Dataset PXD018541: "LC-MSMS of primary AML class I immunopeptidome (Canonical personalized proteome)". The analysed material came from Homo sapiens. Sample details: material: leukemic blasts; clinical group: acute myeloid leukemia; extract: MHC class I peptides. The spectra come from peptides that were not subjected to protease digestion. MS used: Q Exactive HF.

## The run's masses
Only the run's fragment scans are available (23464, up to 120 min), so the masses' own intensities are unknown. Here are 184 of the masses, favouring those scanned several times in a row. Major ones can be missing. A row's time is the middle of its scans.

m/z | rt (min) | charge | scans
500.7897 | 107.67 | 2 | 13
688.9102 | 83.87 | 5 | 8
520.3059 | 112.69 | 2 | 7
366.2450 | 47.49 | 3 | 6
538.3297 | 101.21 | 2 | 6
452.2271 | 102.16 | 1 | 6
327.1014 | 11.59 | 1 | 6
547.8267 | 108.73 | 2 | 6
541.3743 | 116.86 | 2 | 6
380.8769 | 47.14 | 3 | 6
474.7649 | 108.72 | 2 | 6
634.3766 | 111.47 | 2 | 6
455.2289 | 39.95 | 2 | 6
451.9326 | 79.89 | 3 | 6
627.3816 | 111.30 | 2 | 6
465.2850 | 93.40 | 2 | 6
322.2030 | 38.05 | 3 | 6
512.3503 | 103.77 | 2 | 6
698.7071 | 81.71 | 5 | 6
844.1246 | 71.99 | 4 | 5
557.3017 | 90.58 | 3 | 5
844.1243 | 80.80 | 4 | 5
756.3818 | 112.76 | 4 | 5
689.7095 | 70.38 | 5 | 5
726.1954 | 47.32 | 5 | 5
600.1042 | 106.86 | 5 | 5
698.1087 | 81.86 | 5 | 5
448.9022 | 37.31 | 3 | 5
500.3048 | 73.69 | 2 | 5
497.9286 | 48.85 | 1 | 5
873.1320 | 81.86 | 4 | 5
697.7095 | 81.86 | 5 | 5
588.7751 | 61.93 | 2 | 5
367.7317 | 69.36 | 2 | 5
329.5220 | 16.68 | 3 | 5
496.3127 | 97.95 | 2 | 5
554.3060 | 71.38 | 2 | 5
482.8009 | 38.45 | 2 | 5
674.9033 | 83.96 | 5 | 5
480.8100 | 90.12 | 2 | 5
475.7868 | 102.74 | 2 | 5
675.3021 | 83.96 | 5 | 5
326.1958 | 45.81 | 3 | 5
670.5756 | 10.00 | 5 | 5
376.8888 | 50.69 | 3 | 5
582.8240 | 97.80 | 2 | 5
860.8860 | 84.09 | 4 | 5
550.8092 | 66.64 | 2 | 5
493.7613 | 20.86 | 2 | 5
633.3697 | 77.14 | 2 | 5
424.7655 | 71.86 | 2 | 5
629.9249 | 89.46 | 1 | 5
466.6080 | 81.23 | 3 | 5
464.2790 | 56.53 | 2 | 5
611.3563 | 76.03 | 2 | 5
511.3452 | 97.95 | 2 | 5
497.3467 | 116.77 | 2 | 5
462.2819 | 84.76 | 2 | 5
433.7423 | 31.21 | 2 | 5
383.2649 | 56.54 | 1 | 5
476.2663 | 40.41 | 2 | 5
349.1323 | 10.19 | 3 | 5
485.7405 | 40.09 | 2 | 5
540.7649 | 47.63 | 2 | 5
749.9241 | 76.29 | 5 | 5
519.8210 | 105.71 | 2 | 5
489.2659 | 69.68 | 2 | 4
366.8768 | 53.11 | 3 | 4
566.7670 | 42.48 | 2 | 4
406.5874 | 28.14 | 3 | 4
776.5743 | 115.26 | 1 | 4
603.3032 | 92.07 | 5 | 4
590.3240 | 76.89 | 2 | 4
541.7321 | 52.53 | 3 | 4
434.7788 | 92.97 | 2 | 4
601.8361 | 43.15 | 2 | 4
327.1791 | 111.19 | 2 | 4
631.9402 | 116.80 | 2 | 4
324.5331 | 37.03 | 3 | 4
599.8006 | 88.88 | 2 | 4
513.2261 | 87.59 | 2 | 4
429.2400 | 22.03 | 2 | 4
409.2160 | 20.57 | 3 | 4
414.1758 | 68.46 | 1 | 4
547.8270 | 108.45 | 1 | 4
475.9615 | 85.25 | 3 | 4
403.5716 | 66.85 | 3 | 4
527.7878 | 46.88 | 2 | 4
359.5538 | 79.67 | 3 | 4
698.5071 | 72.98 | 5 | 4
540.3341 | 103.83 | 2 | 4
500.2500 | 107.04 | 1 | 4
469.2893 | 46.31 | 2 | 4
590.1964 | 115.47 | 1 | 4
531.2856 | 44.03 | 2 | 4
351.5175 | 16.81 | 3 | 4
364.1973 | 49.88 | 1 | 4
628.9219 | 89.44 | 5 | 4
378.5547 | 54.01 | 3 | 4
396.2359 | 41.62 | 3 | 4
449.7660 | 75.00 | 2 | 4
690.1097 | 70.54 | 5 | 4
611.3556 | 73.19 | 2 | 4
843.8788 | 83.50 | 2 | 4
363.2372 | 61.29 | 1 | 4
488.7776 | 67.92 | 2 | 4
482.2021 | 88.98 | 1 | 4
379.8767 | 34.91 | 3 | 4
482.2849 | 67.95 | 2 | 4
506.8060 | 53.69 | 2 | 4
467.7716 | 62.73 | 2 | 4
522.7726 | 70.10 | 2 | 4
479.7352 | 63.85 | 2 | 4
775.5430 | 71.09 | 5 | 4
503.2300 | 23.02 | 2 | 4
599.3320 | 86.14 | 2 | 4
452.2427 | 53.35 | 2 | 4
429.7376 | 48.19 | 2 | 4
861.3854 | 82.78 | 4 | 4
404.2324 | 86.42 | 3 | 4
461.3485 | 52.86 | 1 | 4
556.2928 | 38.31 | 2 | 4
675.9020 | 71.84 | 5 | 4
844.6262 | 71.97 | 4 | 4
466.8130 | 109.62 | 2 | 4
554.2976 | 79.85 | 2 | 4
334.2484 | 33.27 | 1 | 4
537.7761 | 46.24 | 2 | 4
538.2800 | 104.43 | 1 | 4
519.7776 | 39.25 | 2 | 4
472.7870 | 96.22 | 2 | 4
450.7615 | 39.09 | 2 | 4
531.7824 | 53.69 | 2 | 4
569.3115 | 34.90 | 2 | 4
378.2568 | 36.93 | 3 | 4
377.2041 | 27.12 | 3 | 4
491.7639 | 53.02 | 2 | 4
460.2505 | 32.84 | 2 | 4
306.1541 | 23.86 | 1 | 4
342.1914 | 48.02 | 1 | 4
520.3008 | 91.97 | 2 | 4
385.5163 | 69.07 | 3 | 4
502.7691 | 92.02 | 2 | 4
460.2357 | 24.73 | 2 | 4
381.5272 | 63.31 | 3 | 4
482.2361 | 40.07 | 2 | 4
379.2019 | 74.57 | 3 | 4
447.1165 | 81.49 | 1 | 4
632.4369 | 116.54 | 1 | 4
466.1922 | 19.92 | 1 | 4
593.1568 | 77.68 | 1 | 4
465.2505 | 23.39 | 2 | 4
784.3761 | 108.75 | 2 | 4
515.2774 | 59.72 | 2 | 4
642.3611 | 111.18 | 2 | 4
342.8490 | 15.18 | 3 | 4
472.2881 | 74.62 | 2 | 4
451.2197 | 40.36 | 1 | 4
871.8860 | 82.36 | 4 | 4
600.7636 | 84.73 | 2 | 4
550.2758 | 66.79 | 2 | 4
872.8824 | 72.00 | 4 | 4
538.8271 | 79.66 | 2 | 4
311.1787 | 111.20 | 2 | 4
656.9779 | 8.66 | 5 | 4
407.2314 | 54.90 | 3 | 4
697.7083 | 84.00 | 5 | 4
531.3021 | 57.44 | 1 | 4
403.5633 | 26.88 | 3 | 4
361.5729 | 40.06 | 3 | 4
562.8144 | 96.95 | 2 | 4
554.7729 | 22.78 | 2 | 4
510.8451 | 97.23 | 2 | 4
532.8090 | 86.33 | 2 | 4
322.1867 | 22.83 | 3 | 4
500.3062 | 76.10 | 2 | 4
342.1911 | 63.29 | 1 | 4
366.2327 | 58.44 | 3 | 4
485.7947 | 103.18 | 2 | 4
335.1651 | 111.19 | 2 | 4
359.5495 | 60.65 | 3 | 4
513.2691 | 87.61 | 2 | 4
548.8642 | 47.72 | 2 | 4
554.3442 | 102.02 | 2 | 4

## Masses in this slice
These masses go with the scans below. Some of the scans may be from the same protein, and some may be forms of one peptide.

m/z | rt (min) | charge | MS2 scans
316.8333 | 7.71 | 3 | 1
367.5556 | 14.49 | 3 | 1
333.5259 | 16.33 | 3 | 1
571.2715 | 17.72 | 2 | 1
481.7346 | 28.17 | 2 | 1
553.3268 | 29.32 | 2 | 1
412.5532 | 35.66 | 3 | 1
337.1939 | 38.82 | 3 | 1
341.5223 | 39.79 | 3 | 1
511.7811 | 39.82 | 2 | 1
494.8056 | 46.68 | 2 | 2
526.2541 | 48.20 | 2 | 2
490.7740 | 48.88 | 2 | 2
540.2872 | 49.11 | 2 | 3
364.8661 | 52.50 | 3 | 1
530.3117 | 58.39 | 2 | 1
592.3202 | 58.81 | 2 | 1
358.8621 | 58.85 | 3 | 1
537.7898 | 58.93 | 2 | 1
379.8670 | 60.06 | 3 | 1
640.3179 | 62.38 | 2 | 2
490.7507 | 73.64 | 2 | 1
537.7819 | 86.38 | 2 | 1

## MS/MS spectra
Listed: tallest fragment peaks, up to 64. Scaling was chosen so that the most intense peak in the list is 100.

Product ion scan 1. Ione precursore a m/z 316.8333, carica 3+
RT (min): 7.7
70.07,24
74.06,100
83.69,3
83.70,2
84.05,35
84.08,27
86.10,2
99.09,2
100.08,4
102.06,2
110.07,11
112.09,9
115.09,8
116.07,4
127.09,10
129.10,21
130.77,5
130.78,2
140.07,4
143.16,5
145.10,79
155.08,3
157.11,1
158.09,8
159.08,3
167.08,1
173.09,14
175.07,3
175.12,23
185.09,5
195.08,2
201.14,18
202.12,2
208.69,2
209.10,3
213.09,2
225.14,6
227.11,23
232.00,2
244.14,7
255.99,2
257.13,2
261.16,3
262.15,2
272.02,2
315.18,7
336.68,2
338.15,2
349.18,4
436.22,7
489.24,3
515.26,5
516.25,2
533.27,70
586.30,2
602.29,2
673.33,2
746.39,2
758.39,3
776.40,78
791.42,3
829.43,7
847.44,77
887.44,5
Ranking:
  TASRPSSSR, 99%
Protein: Vimentin (VIM, P08670)
Peak identities: 70.07: immonium P | 74.06: a1 | 112.09: immonium R-NH3 | 145.10: a2 | 155.08: b2-H2O | 157.11: y1-H2O | 158.09: y1-NH3 | 159.08: internal-AS | 167.08: internal-PS-H2O | 173.09: b2 | 175.07: internal-SS | 175.12: y1 | 185.09: internal-PS | 244.14: y2-H2O | 262.15: y2 | 315.18: internal-ASR | 336.68: y6-NH3++ | 349.18: y3 | 436.22: y4 | 515.26: y5-H2O | 516.25: y5-NH3 | 533.27: y5 | 758.39: y7-H2O | 776.40: y7 | 829.43: y8-H2O | 847.44: y8

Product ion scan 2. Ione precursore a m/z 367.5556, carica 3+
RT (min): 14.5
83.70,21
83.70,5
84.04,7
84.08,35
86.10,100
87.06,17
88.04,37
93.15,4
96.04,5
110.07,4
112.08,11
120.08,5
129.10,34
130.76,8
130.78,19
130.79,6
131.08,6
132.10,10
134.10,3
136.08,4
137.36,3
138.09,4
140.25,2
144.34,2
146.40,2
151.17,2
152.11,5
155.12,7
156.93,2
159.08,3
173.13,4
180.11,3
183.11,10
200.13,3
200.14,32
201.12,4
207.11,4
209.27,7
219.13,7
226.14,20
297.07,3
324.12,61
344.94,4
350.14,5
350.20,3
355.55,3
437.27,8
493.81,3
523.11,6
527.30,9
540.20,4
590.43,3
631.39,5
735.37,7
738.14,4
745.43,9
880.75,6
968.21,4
Ranking:
  NLKNRQKSL, 99%
Protein: G patch domain-containing protein 11 (GPATCH11, Q8N954)
Peak identities: 84.04: immonium Q-NH3 | 84.08: immonium K-NH3 | 86.10: immonium L/I | 87.06: a1 | 132.10: y1 | 200.14: a2 | 201.12: y2-H2O | 219.13: y2 | 437.27: y7++ | 493.81: y8++ | 527.30: internal-KNRQ | 631.39: y5 | 745.43: y6

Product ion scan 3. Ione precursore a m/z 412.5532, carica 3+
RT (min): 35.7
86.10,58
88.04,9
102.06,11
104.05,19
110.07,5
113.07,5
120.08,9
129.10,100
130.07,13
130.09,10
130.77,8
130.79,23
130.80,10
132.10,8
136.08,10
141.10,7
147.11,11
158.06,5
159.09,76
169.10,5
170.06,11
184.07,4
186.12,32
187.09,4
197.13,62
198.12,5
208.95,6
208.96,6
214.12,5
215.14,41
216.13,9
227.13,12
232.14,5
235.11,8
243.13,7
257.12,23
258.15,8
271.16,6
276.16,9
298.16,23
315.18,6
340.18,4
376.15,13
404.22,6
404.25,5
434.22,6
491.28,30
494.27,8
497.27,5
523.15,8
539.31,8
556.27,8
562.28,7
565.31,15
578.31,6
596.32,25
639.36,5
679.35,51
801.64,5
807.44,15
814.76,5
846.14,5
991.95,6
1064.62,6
Ranking:
  EIWKGMSKEK, 99%
Protein: FACT complex subunit SSRP1 (SSRP1, Q08945)
Peak identities: 86.10: immonium L/I | 102.06: a1 | 104.05: immonium M | 129.10: y1-H2O | 130.09: y1-NH3 | 147.11: y1 | 159.09: immonium W | 186.12: internal-KG | 198.12: internal-SK-H2O | 215.14: a2 | 216.13: internal-SK | 243.13: b2 | 258.15: y2-H2O | 276.16: y2 | 315.18: internal-WK | 340.18: y6++ | 404.22: y7++ | 404.25: y3 | 491.28: y4 | 497.27: y8++ | 596.32: b5-H2O | 679.35: y6 | 807.44: y7

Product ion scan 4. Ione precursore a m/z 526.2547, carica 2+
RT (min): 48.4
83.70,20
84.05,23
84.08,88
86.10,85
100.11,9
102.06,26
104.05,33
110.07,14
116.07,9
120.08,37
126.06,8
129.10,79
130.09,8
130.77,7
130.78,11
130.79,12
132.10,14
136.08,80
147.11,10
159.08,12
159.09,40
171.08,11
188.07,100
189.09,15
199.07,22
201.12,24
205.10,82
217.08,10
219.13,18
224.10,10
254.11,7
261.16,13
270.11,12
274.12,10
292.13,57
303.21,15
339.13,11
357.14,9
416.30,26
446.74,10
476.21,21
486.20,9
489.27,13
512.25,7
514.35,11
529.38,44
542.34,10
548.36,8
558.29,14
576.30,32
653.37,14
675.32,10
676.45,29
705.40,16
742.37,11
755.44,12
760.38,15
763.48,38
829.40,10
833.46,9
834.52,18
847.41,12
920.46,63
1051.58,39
Ranking:
  KSSSVSPSSW, 90%
Protein: Chromosome alignment-maintaining phosphoprotein 1 (CHAMP1, Q96JM3)
Peak identities: 84.08: immonium K-NH3 | 159.09: immonium W | 205.10: y1 | 274.12: y2-H2O | 292.13: y2 | 476.21: y4 | 489.27: b5 | 558.29: b6-H2O | 576.30: b6 | 742.37: b8-H2O | 760.38: b8 | 829.40: b9-H2O | 847.41: b9
Probably co-isolated: ESASFLIRK [z=2] - 147.11: y1 | 217.08: b2 | 303.21: y2 | 416.30: y3 | 529.38: y4 | 676.45: y5 | 763.48: y6 | 834.52: y7

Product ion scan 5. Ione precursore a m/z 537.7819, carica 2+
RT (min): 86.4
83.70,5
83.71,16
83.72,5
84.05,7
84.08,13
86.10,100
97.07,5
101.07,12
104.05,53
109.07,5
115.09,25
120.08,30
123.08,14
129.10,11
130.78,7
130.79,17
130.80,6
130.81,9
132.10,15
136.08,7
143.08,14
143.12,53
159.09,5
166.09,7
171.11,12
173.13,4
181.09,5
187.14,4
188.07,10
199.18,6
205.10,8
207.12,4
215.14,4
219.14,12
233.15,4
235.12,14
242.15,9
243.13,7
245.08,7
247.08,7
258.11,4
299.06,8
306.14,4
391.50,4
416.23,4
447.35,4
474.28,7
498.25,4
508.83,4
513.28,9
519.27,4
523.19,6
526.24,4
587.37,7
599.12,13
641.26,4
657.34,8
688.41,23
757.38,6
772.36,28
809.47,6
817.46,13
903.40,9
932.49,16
Ranking:
  AADETLRLW, 99%
Protein: Cell division cycle protein 20 homolog (CDC20, Q12834)
Peak identities: 84.05: immonium E-H2O | 86.10: immonium L/I | 115.09: a2 | 143.08: b2 | 159.09: immonium W | 205.10: y1 | 258.11: b3 | 474.28: y3 | 587.37: y4 | 688.41: y5 | 757.38: b7 | 817.46: y6 | 932.49: y7

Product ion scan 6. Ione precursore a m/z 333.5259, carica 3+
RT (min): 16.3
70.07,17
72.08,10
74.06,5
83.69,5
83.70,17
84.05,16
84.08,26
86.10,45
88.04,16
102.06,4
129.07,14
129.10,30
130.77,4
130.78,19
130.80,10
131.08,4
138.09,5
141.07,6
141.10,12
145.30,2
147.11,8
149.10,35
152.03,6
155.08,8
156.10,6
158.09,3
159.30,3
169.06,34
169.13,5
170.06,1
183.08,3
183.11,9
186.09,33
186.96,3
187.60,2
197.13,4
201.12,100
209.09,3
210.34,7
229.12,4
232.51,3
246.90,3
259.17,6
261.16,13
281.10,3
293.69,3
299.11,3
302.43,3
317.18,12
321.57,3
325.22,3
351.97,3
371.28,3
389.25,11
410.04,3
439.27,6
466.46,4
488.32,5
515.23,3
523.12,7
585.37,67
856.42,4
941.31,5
Ranking:
  DLGQPVKNK, 99%
Protein: Nucleolus and neural progenitor protein (NEPRO, Q6NW34)
Peak identities: 70.07: immonium P | 72.08: immonium V | 74.06: y1++ | 84.05: immonium Q-NH3 | 84.08: immonium K-NH3 | 86.10: immonium L/I | 88.04: a1 | 129.10: y1-H2O | 131.08: y2++ | 147.11: y1 | 158.09: internal-GQ-CO | 169.13: internal-PV-CO | 186.09: internal-GQ | 197.13: internal-PV | 201.12: a2 | 229.12: b2 | 261.16: y2 | 325.22: internal-PVK | 389.25: y3 | 439.27: internal-PVKN | 488.32: y4 | 585.37: y5

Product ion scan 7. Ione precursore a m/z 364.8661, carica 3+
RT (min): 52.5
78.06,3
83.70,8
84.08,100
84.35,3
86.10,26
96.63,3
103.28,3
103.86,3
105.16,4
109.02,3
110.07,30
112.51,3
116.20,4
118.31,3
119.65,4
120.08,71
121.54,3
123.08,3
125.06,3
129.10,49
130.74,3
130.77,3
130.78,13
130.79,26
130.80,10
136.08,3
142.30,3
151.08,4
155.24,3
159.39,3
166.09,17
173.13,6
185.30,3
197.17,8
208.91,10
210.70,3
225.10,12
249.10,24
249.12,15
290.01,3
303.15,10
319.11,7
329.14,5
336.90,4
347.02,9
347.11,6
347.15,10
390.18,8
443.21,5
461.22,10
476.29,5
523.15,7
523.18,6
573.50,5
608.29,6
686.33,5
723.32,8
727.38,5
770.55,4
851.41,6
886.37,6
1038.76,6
Ranking:
  KIKDFASHF, 99%
Protein: Zinc finger protein 280C (ZNF280C, Q8ND82)
Peak identities: 84.08: immonium K-NH3 | 86.10: immonium L/I | 110.07: immonium H | 120.08: immonium F | 166.09: y1 | 303.15: y2 | 390.18: y3 | 443.21: y4-H2O | 461.22: y4 | 608.29: y5 | 723.32: y6 | 851.41: y7

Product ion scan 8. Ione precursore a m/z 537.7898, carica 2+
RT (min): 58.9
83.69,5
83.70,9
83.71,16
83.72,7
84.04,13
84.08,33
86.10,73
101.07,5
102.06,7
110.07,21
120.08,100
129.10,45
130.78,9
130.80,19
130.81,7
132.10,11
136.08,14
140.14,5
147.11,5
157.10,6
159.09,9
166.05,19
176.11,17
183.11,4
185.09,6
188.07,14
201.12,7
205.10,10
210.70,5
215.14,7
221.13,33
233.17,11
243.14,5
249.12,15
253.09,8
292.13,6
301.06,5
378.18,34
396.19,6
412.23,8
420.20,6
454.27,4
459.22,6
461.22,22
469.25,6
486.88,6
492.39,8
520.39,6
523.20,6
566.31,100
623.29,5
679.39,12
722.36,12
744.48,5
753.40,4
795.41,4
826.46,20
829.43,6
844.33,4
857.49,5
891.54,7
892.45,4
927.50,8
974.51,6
Ranking:
  FTFLPGHQK, 99%
Protein: Protein CNPPD1 (CNPPD1, Q9BV87)
Peak identities: 84.04: immonium Q-NH3 | 84.08: immonium K-NH3 | 86.10: immonium L/I | 101.07: immonium Q | 110.07: immonium H | 120.08: immonium F | 129.10: y1-H2O | 147.11: y1 | 221.13: a2 | 249.12: b2 | 378.18: b3-H2O | 396.19: b3 | 412.23: y3 | 420.20: internal-PGHQ | 469.25: y4 | 566.31: y5 | 679.39: y6 | 826.46: y7 | 927.50: y8

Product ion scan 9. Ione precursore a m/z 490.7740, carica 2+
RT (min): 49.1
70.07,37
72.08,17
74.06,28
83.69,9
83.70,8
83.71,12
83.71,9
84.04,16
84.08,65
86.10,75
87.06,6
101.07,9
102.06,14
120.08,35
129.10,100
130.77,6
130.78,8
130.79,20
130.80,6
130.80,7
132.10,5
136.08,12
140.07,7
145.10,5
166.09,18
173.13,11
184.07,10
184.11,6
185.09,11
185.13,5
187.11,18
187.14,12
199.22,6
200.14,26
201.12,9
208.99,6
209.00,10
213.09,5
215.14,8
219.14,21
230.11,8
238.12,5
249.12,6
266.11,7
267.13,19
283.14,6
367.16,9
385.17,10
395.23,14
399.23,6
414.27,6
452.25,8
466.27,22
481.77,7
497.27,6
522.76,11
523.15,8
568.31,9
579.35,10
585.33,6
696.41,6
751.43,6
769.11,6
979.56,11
Ranking:
  QTATIAKTF, 99%
Protein: PHD finger protein 21A (PHF21A, Q96BD5)
Peak identities: 74.06: immonium T | 84.04: immonium Q-NH3 | 84.08: immonium K-NH3 | 86.10: immonium L/I | 101.07: a1 | 120.08: immonium F | 166.09: y1 | 213.09: b2-NH3 | 230.11: b2 | 249.12: y2-H2O | 267.13: y2 | 283.14: b3-H2O | 385.17: b4-NH3 | 395.23: y3 | 399.23: b8-H2O++ | 414.27: internal-TIAK | 466.27: y4 | 481.77: parent-H2O++ | 497.27: b5-H2O | 568.31: b6-H2O | 579.35: y5 | 696.41: b7-H2O | 751.43: y7

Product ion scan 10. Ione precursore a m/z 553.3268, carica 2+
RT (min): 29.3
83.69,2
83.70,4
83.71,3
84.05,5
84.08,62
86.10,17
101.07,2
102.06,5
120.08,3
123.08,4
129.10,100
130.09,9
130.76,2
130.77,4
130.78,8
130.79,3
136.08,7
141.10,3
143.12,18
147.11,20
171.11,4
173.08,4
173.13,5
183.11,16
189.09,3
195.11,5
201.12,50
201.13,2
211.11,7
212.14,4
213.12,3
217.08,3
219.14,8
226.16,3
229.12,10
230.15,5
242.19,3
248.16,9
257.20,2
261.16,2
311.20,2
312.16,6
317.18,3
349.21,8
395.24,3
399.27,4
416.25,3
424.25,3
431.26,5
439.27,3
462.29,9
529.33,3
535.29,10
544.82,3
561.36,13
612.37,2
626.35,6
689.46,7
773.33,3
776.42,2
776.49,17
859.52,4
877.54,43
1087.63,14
Ranking:
  EVTSKVLTTK, 99%
Protein: Trafficking protein particle complex subunit 9 (TRAPPC9, Q96Q05)
Peak identities: 84.05: immonium E-H2O | 84.08: immonium K-NH3 | 86.10: immonium L/I | 102.06: a1 | 129.10: y1-H2O | 130.09: y1-NH3 | 147.11: y1 | 189.09: internal-TS | 201.12: a2 | 211.11: b2-H2O | 229.12: b2 | 230.15: y2-H2O | 248.16: y2 | 312.16: b3-H2O | 317.18: internal-TSK | 349.21: y3 | 416.25: internal-VTSK | 439.27: y8++ | 462.29: y4 | 561.36: y5 | 626.35: b6-H2O | 689.46: y6 | 776.49: y7 | 859.52: y8-H2O | 877.54: y8

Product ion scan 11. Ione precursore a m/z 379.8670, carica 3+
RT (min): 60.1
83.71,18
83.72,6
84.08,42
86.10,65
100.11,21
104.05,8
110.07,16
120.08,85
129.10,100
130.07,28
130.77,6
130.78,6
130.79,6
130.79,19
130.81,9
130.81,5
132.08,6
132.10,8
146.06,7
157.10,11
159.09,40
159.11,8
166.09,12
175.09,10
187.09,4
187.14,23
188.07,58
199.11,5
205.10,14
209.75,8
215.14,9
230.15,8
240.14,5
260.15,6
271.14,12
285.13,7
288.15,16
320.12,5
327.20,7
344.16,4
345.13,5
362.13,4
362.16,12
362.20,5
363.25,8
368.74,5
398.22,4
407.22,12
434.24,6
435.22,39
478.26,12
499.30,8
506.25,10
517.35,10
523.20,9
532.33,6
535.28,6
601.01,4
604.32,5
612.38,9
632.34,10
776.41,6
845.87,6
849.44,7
Ranking:
  RMFAPTKTW, 99%
Protein: Large ribosomal subunit protein uL4 (RPL4, P36578)
Peak identities: 84.08: immonium K-NH3 | 104.05: immonium M | 120.08: immonium F | 159.09: immonium W | 187.09: y1-H2O | 205.10: y1 | 260.15: a2 | 288.15: b2 | 327.20: internal-PTK | 407.22: a3 | 434.24: y3 | 435.22: b3 | 478.26: a4 | 506.25: b4 | 535.28: y4 | 632.34: y5

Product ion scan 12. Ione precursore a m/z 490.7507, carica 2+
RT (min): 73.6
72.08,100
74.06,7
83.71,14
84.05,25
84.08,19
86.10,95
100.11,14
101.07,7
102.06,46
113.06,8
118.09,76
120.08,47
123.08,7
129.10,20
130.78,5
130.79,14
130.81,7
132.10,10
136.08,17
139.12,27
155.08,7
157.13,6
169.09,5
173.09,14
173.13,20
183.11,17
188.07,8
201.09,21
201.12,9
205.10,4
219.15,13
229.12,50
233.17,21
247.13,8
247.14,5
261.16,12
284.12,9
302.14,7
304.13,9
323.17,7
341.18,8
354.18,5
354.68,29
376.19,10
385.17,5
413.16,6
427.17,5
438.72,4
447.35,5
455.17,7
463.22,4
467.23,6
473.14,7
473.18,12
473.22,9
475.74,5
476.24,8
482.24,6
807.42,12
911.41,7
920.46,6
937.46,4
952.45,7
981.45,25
Ranking:
  FLDSVTAEV, 80%
Protein: Beta-mannosidase (MANBA, O00462), if the peptide is right
Peak identities: 72.08: immonium V | 74.06: immonium T | 84.05: immonium E-H2O | 86.10: immonium L/I | 102.06: immonium E | 118.09: y1 | 120.08: immonium F | 155.08: internal-TA-H2O | 173.09: internal-TA | 173.13: internal-VT-CO | 183.11: internal-VT-H2O | 201.09: internal-AE | 201.12: internal-VT | 229.12: y2-H2O | 233.17: a2 | 247.13: y2 | 261.16: b2 | 284.12: internal-DSV-H2O | 302.14: internal-DSV | 376.19: b3 | 463.22: b4 | 482.24: parent-NH3++

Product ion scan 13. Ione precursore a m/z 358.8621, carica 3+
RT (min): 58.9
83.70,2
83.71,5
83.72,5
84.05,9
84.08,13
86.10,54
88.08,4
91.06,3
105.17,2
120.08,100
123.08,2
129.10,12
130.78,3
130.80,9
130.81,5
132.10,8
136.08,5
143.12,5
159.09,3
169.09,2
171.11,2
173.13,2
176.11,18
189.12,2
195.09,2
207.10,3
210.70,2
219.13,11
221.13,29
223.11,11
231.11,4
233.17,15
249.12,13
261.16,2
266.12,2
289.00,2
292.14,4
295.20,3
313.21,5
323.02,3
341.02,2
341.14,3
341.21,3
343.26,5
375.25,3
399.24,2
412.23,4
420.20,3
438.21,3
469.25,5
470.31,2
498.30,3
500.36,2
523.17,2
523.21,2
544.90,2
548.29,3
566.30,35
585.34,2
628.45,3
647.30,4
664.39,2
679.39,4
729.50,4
The same neutral mass as scan 8, at another charge and at about the same time. Shared peaks include scan 8's b2, y3, y4, y5 and y6.
Ranking:
  FTFLPGHQK, 99%
Protein: Protein CNPPD1 (CNPPD1, Q9BV87)
Peak identities: 84.05: immonium Q-NH3 | 84.08: immonium K-NH3 | 86.10: immonium L/I | 120.08: immonium F | 129.10: y1-H2O | 195.09: internal-GH | 221.13: a2 | 231.11: b2-H2O | 233.17: internal-FL-CO | 249.12: b2 | 261.16: internal-FL | 266.12: internal-HQ | 292.14: internal-PGH | 412.23: y3 | 420.20: internal-PGHQ | 469.25: y4 | 566.30: y5 | 679.39: y6

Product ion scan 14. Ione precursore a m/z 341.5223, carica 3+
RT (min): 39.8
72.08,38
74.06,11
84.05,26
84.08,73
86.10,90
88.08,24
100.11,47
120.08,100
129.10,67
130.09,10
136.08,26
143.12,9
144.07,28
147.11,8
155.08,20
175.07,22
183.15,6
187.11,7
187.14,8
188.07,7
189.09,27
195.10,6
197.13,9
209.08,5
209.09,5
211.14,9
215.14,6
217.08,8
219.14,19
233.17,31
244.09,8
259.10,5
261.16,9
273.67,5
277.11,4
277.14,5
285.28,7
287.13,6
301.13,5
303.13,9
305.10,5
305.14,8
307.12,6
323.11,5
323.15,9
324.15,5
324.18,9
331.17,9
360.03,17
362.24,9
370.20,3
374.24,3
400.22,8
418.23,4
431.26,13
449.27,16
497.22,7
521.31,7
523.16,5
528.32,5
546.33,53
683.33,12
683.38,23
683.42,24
Ranking:
  DTLFPSSKK, 99%
Protein: Chromosome alignment-maintaining phosphoprotein 1 (CHAMP1, Q96JM3)
Peak identities: 74.06: y1++ | 84.08: immonium K-NH3 | 86.10: immonium L/I | 120.08: immonium F | 129.10: y1-H2O | 130.09: y1-NH3 | 147.11: y1 | 189.09: a2 | 217.08: b2 | 273.67: y5++ | 362.24: y3 | 400.22: internal-PSSK | 431.26: y4-H2O | 449.27: y4 | 528.32: y5-H2O | 546.33: y5

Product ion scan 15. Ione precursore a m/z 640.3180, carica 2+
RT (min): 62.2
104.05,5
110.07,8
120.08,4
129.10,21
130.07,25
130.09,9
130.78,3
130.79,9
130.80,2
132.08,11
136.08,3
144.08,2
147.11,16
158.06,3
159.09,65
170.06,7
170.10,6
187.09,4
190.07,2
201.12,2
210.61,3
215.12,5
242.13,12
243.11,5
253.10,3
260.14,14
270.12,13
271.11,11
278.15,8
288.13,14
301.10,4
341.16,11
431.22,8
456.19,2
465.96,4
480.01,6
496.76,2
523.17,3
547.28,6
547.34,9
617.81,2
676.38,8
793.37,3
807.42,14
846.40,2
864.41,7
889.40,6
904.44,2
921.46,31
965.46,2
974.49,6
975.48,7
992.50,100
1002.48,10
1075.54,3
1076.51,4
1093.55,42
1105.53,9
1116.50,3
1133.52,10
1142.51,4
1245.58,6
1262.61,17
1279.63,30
Ranking:
  WTANMERIMK, 99%
Protein: Heat shock protein HSP 90-beta (HSP90AB1, P08238) (or a close relative)
Peak identities: 104.05: immonium M | 129.10: y1-H2O | 130.09: y1-NH3 | 147.11: y1 | 159.09: immonium W | 260.14: a2 | 270.12: b2-H2O | 278.15: y2 | 288.13: b2 | 341.16: b3-H2O | 456.19: b4-NH3 | 496.76: y8++ | 547.28: y9++ | 547.34: y4 | 676.38: y5 | 807.42: y6 | 889.40: b7 | 904.44: y7-NH3 | 921.46: y7 | 974.49: y8-H2O | 975.48: y8-NH3 | 992.50: y8 | 1002.48: b8 | 1075.54: y9-H2O | 1076.51: y9-NH3 | 1093.55: y9 | 1105.53: a9 | 1116.50: b9-NH3 | 1133.52: b9 | 1279.63: parent

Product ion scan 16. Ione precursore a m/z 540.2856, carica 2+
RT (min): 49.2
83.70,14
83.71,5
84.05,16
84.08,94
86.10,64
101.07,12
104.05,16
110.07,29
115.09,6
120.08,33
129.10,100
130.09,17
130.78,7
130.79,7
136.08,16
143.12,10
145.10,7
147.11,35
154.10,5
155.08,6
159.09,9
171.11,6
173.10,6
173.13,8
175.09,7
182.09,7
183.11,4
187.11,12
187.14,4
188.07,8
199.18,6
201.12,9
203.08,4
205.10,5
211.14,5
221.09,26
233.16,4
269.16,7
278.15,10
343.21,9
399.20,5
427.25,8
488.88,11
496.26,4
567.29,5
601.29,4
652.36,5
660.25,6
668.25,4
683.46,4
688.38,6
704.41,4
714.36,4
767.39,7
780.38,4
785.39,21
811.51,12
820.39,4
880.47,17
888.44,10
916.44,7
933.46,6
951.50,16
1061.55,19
Ranking:
  QALDRFAMK, 99%
Protein: Tensin-3 (TNS3, Q68CZ2) (or a close relative)
Peak identities: 84.05: immonium Q-NH3 | 84.08: immonium K-NH3 | 86.10: immonium L/I | 101.07: a1 | 104.05: immonium M | 120.08: immonium F | 129.10: y1-H2O | 130.09: y1-NH3 | 147.11: y1 | 182.09: b2-H2O | 278.15: y2 | 496.26: y4 | 567.29: b5-NH3 | 652.36: y5 | 714.36: b6-NH3 | 767.39: y6 | 785.39: b7-NH3 | 880.47: y7 | 916.44: b8-NH3 | 933.46: b8 | 951.50: y8

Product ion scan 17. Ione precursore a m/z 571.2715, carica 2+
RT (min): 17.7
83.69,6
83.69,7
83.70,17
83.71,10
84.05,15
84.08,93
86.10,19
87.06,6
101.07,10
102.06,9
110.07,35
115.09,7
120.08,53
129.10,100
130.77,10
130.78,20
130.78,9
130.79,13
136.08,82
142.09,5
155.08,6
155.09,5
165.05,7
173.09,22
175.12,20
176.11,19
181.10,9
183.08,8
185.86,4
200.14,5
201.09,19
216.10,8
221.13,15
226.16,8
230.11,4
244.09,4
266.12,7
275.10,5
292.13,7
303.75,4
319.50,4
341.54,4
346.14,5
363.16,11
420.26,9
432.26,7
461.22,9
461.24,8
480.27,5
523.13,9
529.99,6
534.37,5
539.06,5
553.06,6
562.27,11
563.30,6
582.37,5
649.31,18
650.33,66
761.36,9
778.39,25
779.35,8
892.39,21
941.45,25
Ranking:
  EAYQSMKER, 98%
Protein: Dehydrogenase/reductase SDR family member 11 (DHRS11, Q6UWP2)
Peak identities: 84.05: immonium E-H2O | 84.08: immonium K-NH3 | 101.07: immonium Q | 102.06: a1 | 136.08: immonium Y | 173.09: a2 | 175.12: y1 | 183.08: b2-H2O | 201.09: b2 | 346.14: b3-H2O | 432.26: y3 | 562.27: parent-H2O++ | 563.30: y4 | 650.33: y5 | 761.36: y6-NH3 | 778.39: y6 | 941.45: y7

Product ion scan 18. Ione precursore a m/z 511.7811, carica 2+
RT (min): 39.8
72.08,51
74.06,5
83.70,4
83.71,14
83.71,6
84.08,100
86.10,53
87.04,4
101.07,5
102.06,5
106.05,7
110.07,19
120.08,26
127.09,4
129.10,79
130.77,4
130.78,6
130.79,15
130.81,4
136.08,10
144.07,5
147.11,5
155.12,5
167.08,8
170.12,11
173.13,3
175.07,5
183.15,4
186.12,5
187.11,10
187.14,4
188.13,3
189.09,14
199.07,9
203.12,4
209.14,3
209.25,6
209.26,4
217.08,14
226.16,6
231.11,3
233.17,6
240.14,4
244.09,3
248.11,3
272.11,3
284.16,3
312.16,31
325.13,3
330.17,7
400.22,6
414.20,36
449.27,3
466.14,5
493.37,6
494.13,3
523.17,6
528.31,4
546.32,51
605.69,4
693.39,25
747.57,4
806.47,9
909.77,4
Same neutral mass as scan 14, in a different charge state and at about the same time. Recurring here: scan 14's b2, y1, y4 and y5.
Ranking:
  DTLFPSSKK, 99%
Protein: Chromosome alignment-maintaining phosphoprotein 1 (CHAMP1, Q96JM3)
Peak identities: 74.06: immonium T | 84.08: immonium K-NH3 | 86.10: immonium L/I | 120.08: immonium F | 129.10: y1-H2O | 147.11: y1 | 189.09: a2 | 199.07: b2-H2O | 217.08: b2 | 312.16: b3-H2O | 330.17: b3 | 400.22: internal-PSSK | 449.27: y4 | 528.31: y5-H2O | 546.32: y5 | 693.39: y6 | 806.47: y7

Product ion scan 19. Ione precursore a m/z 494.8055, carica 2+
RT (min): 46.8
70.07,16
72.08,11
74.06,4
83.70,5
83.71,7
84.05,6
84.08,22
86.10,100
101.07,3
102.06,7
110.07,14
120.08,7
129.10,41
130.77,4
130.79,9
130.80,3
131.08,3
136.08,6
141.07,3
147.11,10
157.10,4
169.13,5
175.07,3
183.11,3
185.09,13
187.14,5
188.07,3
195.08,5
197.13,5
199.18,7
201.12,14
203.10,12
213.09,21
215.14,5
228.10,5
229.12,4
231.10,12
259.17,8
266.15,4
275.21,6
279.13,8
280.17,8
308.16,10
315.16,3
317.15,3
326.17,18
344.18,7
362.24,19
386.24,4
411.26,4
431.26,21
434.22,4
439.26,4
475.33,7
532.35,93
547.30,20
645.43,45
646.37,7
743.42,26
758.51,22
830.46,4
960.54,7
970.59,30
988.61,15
Ranking:
  ETLLGISKK, 99%
Protein: Nucleolus and neural progenitor protein (NEPRO, Q6NW34)
Peak identities: 74.06: immonium T | 84.05: immonium E-H2O | 84.08: immonium K-NH3 | 86.10: immonium L/I | 102.06: a1 | 129.10: y1-H2O | 147.11: y1 | 183.11: internal-IS-H2O | 187.14: internal-TL-CO | 197.13: internal-TL-H2O | 201.12: internal-IS | 203.10: a2 | 213.09: b2-H2O | 215.14: internal-TL | 231.10: b2 | 275.21: y2 | 326.17: b3-H2O | 344.18: b3 | 362.24: y3 | 386.24: internal-GISK | 439.26: b4-H2O | 475.33: y4 | 532.35: y5 | 645.43: y6 | 758.51: y7 | 988.61: parent

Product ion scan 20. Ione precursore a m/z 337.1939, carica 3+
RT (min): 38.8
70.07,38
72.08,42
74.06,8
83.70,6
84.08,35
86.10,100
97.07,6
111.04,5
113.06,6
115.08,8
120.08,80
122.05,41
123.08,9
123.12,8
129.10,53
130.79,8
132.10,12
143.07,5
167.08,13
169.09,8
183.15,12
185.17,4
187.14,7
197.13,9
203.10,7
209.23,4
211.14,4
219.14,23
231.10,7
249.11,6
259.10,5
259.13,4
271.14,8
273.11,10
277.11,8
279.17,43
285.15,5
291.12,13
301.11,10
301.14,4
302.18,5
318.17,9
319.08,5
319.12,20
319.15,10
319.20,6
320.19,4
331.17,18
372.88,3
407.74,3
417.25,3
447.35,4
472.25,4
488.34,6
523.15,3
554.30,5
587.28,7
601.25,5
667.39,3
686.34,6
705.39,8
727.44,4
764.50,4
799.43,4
Ranking:
  LPLVDTHSK, 90%
Protein: Vimentin (VIM, P08670)
Peak identities: 70.07: immonium P | 72.08: immonium V | 74.06: y1++ | 84.08: immonium K-NH3 | 86.10: immonium L/I | 129.10: y1-H2O | 183.15: a2 | 211.14: b2 | 472.25: y4 | 587.28: y5 | 686.34: y6 | 799.43: y7

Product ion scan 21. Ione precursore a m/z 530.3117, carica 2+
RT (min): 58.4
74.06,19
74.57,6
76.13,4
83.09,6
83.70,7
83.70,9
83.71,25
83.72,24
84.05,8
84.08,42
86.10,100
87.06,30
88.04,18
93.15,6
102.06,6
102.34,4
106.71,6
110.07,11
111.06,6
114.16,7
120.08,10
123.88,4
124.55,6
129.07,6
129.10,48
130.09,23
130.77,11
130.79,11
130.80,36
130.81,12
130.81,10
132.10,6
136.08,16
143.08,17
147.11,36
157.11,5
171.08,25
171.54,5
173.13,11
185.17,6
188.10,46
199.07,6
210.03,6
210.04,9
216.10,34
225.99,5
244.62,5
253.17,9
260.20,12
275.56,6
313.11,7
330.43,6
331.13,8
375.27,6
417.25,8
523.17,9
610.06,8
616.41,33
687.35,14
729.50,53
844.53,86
Ranking:
  NTDLSRILK, 99%
Protein: Large ribosomal subunit protein uL4 (RPL4, P36578)
Peak identities: 74.06: immonium T | 84.08: immonium K-NH3 | 86.10: immonium L/I | 87.06: a1 | 88.04: immonium D | 129.10: y1-H2O | 130.09: y1-NH3 | 147.11: y1 | 188.10: a2 | 199.07: b2-NH3 | 216.10: b2 | 260.20: y2 | 313.11: b3-H2O | 331.13: b3 | 616.41: y5 | 687.35: b6 | 729.50: y6 | 844.53: y7

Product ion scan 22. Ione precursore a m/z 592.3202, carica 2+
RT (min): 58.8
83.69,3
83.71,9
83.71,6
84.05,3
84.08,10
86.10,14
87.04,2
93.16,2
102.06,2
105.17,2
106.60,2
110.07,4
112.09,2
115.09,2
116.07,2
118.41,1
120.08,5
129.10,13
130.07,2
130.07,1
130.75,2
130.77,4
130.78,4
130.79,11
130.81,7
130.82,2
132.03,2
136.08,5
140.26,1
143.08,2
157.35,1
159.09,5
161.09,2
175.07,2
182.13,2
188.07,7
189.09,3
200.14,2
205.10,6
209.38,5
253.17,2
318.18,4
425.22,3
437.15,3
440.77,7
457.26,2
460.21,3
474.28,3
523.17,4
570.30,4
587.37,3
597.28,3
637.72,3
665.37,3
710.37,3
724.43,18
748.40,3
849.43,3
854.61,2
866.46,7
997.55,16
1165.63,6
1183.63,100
Ranking:
  TSDRHIRIW, 70%
  STDRHIRLW, 25%
Different peptides fit this precursor.
Protein: Cell division cycle protein 20 homolog (CDC20, Q12834), if the peptide is right
Peak identities, taking the likeliest candidate: 86.10: immonium L/I | 110.07: immonium H | 112.09: immonium R-NH3 | 159.09: immonium W | 161.09: a2 | 189.09: b2 | 205.10: y1 | 318.18: y2 | 425.22: b7-NH3++ | 440.77: y6++ | 457.26: y3-NH3 | 460.21: b4 | 474.28: y3 | 587.37: y4 | 597.28: b5 | 710.37: b6 | 724.43: y5 | 849.43: b7-NH3 | 866.46: b7 | 1183.63: parent

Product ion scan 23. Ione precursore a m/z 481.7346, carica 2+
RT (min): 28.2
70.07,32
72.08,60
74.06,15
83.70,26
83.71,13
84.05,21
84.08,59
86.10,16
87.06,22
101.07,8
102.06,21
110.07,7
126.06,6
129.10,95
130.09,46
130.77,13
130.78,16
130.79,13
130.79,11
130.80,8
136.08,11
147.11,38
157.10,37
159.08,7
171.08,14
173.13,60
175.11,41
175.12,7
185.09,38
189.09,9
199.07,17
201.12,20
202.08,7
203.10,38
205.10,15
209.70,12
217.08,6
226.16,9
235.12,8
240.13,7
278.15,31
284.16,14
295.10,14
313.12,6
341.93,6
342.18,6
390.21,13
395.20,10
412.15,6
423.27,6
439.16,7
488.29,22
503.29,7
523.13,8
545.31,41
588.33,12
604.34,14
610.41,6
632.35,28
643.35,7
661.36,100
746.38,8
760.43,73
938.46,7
Ranking:
  ESNSGPLMK, 99%
Protein: Protein phosphatase 1D (PPM1D, O15297)
Peak identities: 70.07: immonium P | 84.05: immonium E-H2O | 84.08: immonium K-NH3 | 86.10: immonium L/I | 87.06: immonium N | 102.06: a1 | 129.10: y1-H2O | 130.09: y1-NH3 | 147.11: y1 | 189.09: a2 | 199.07: b2-H2O | 217.08: b2 | 278.15: y2 | 313.12: b3-H2O | 342.18: internal-PLM | 488.29: y4 | 545.31: y5 | 632.35: y6 | 746.38: y7

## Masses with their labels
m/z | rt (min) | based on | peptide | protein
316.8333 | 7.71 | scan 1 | TASRPSSSR | VIM
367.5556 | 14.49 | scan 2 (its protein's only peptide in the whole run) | NLKNRQKSL | GPATCH11 (rests on one peptide)
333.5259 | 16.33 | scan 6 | DLGQPVKNK | NEPRO
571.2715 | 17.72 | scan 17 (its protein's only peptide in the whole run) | EAYQSMKER | DHRS11 (rests on one peptide)
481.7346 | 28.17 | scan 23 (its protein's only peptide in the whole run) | ESNSGPLMK | PPM1D (rests on one peptide)
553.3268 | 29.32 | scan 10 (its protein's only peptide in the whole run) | EVTSKVLTTK | TRAPPC9 (rests on one peptide)
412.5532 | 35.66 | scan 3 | EIWKGMSKEK | SSRP1
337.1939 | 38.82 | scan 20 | LPLVDTHSK | VIM
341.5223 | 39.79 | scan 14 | DTLFPSSKK | CHAMP1
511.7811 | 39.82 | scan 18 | DTLFPSSKK | CHAMP1
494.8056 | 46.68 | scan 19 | ETLLGISKK | NEPRO
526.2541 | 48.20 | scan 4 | KSSSVSPSSW | CHAMP1
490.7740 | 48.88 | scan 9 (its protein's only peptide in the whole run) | QTATIAKTF | PHF21A (rests on one peptide)
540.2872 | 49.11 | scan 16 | QALDRFAMK | TNS3 (or a close relative)
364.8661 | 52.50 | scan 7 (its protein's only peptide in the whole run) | KIKDFASHF | ZNF280C (rests on one peptide)
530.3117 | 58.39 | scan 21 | NTDLSRILK | RPL4
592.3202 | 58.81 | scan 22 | TSDRHIRIW (uncertain) | CDC20, if the peptide is right
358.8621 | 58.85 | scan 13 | FTFLPGHQK | CNPPD1
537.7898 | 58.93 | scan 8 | FTFLPGHQK | CNPPD1
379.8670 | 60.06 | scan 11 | RMFAPTKTW | RPL4
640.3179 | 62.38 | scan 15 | WTANMERIMK | HSP90AB1 (or a close relative)
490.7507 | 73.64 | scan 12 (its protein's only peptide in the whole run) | FLDSVTAEV (uncertain) | MANBA, if the peptide is right (rests on one peptide)
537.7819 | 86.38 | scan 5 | AADETLRLW | CDC20

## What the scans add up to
- Scans 1 and 20: 2 peptides of Vimentin (VIM, P08670). These scans cover residues 20-28 and 431-439 of its 466 residues.
- Scans 4, 14 and 18: 2 peptides of Chromosome alignment-maintaining phosphoprotein 1 (CHAMP1, Q96JM3). These scans cover residues 371-380 and 610-618 of its 812 residues.
- Scans 6 and 19: 2 peptides of Nucleolus and neural progenitor protein (NEPRO, Q6NW34). These scans cover residues 271-279 and 292-300 of its 567 residues.
- Scans 11 and 21: 2 peptides of Large ribosomal subunit protein uL4 (RPL4, P36578). These scans cover residues 100-108 and 286-294 of its 427 residues.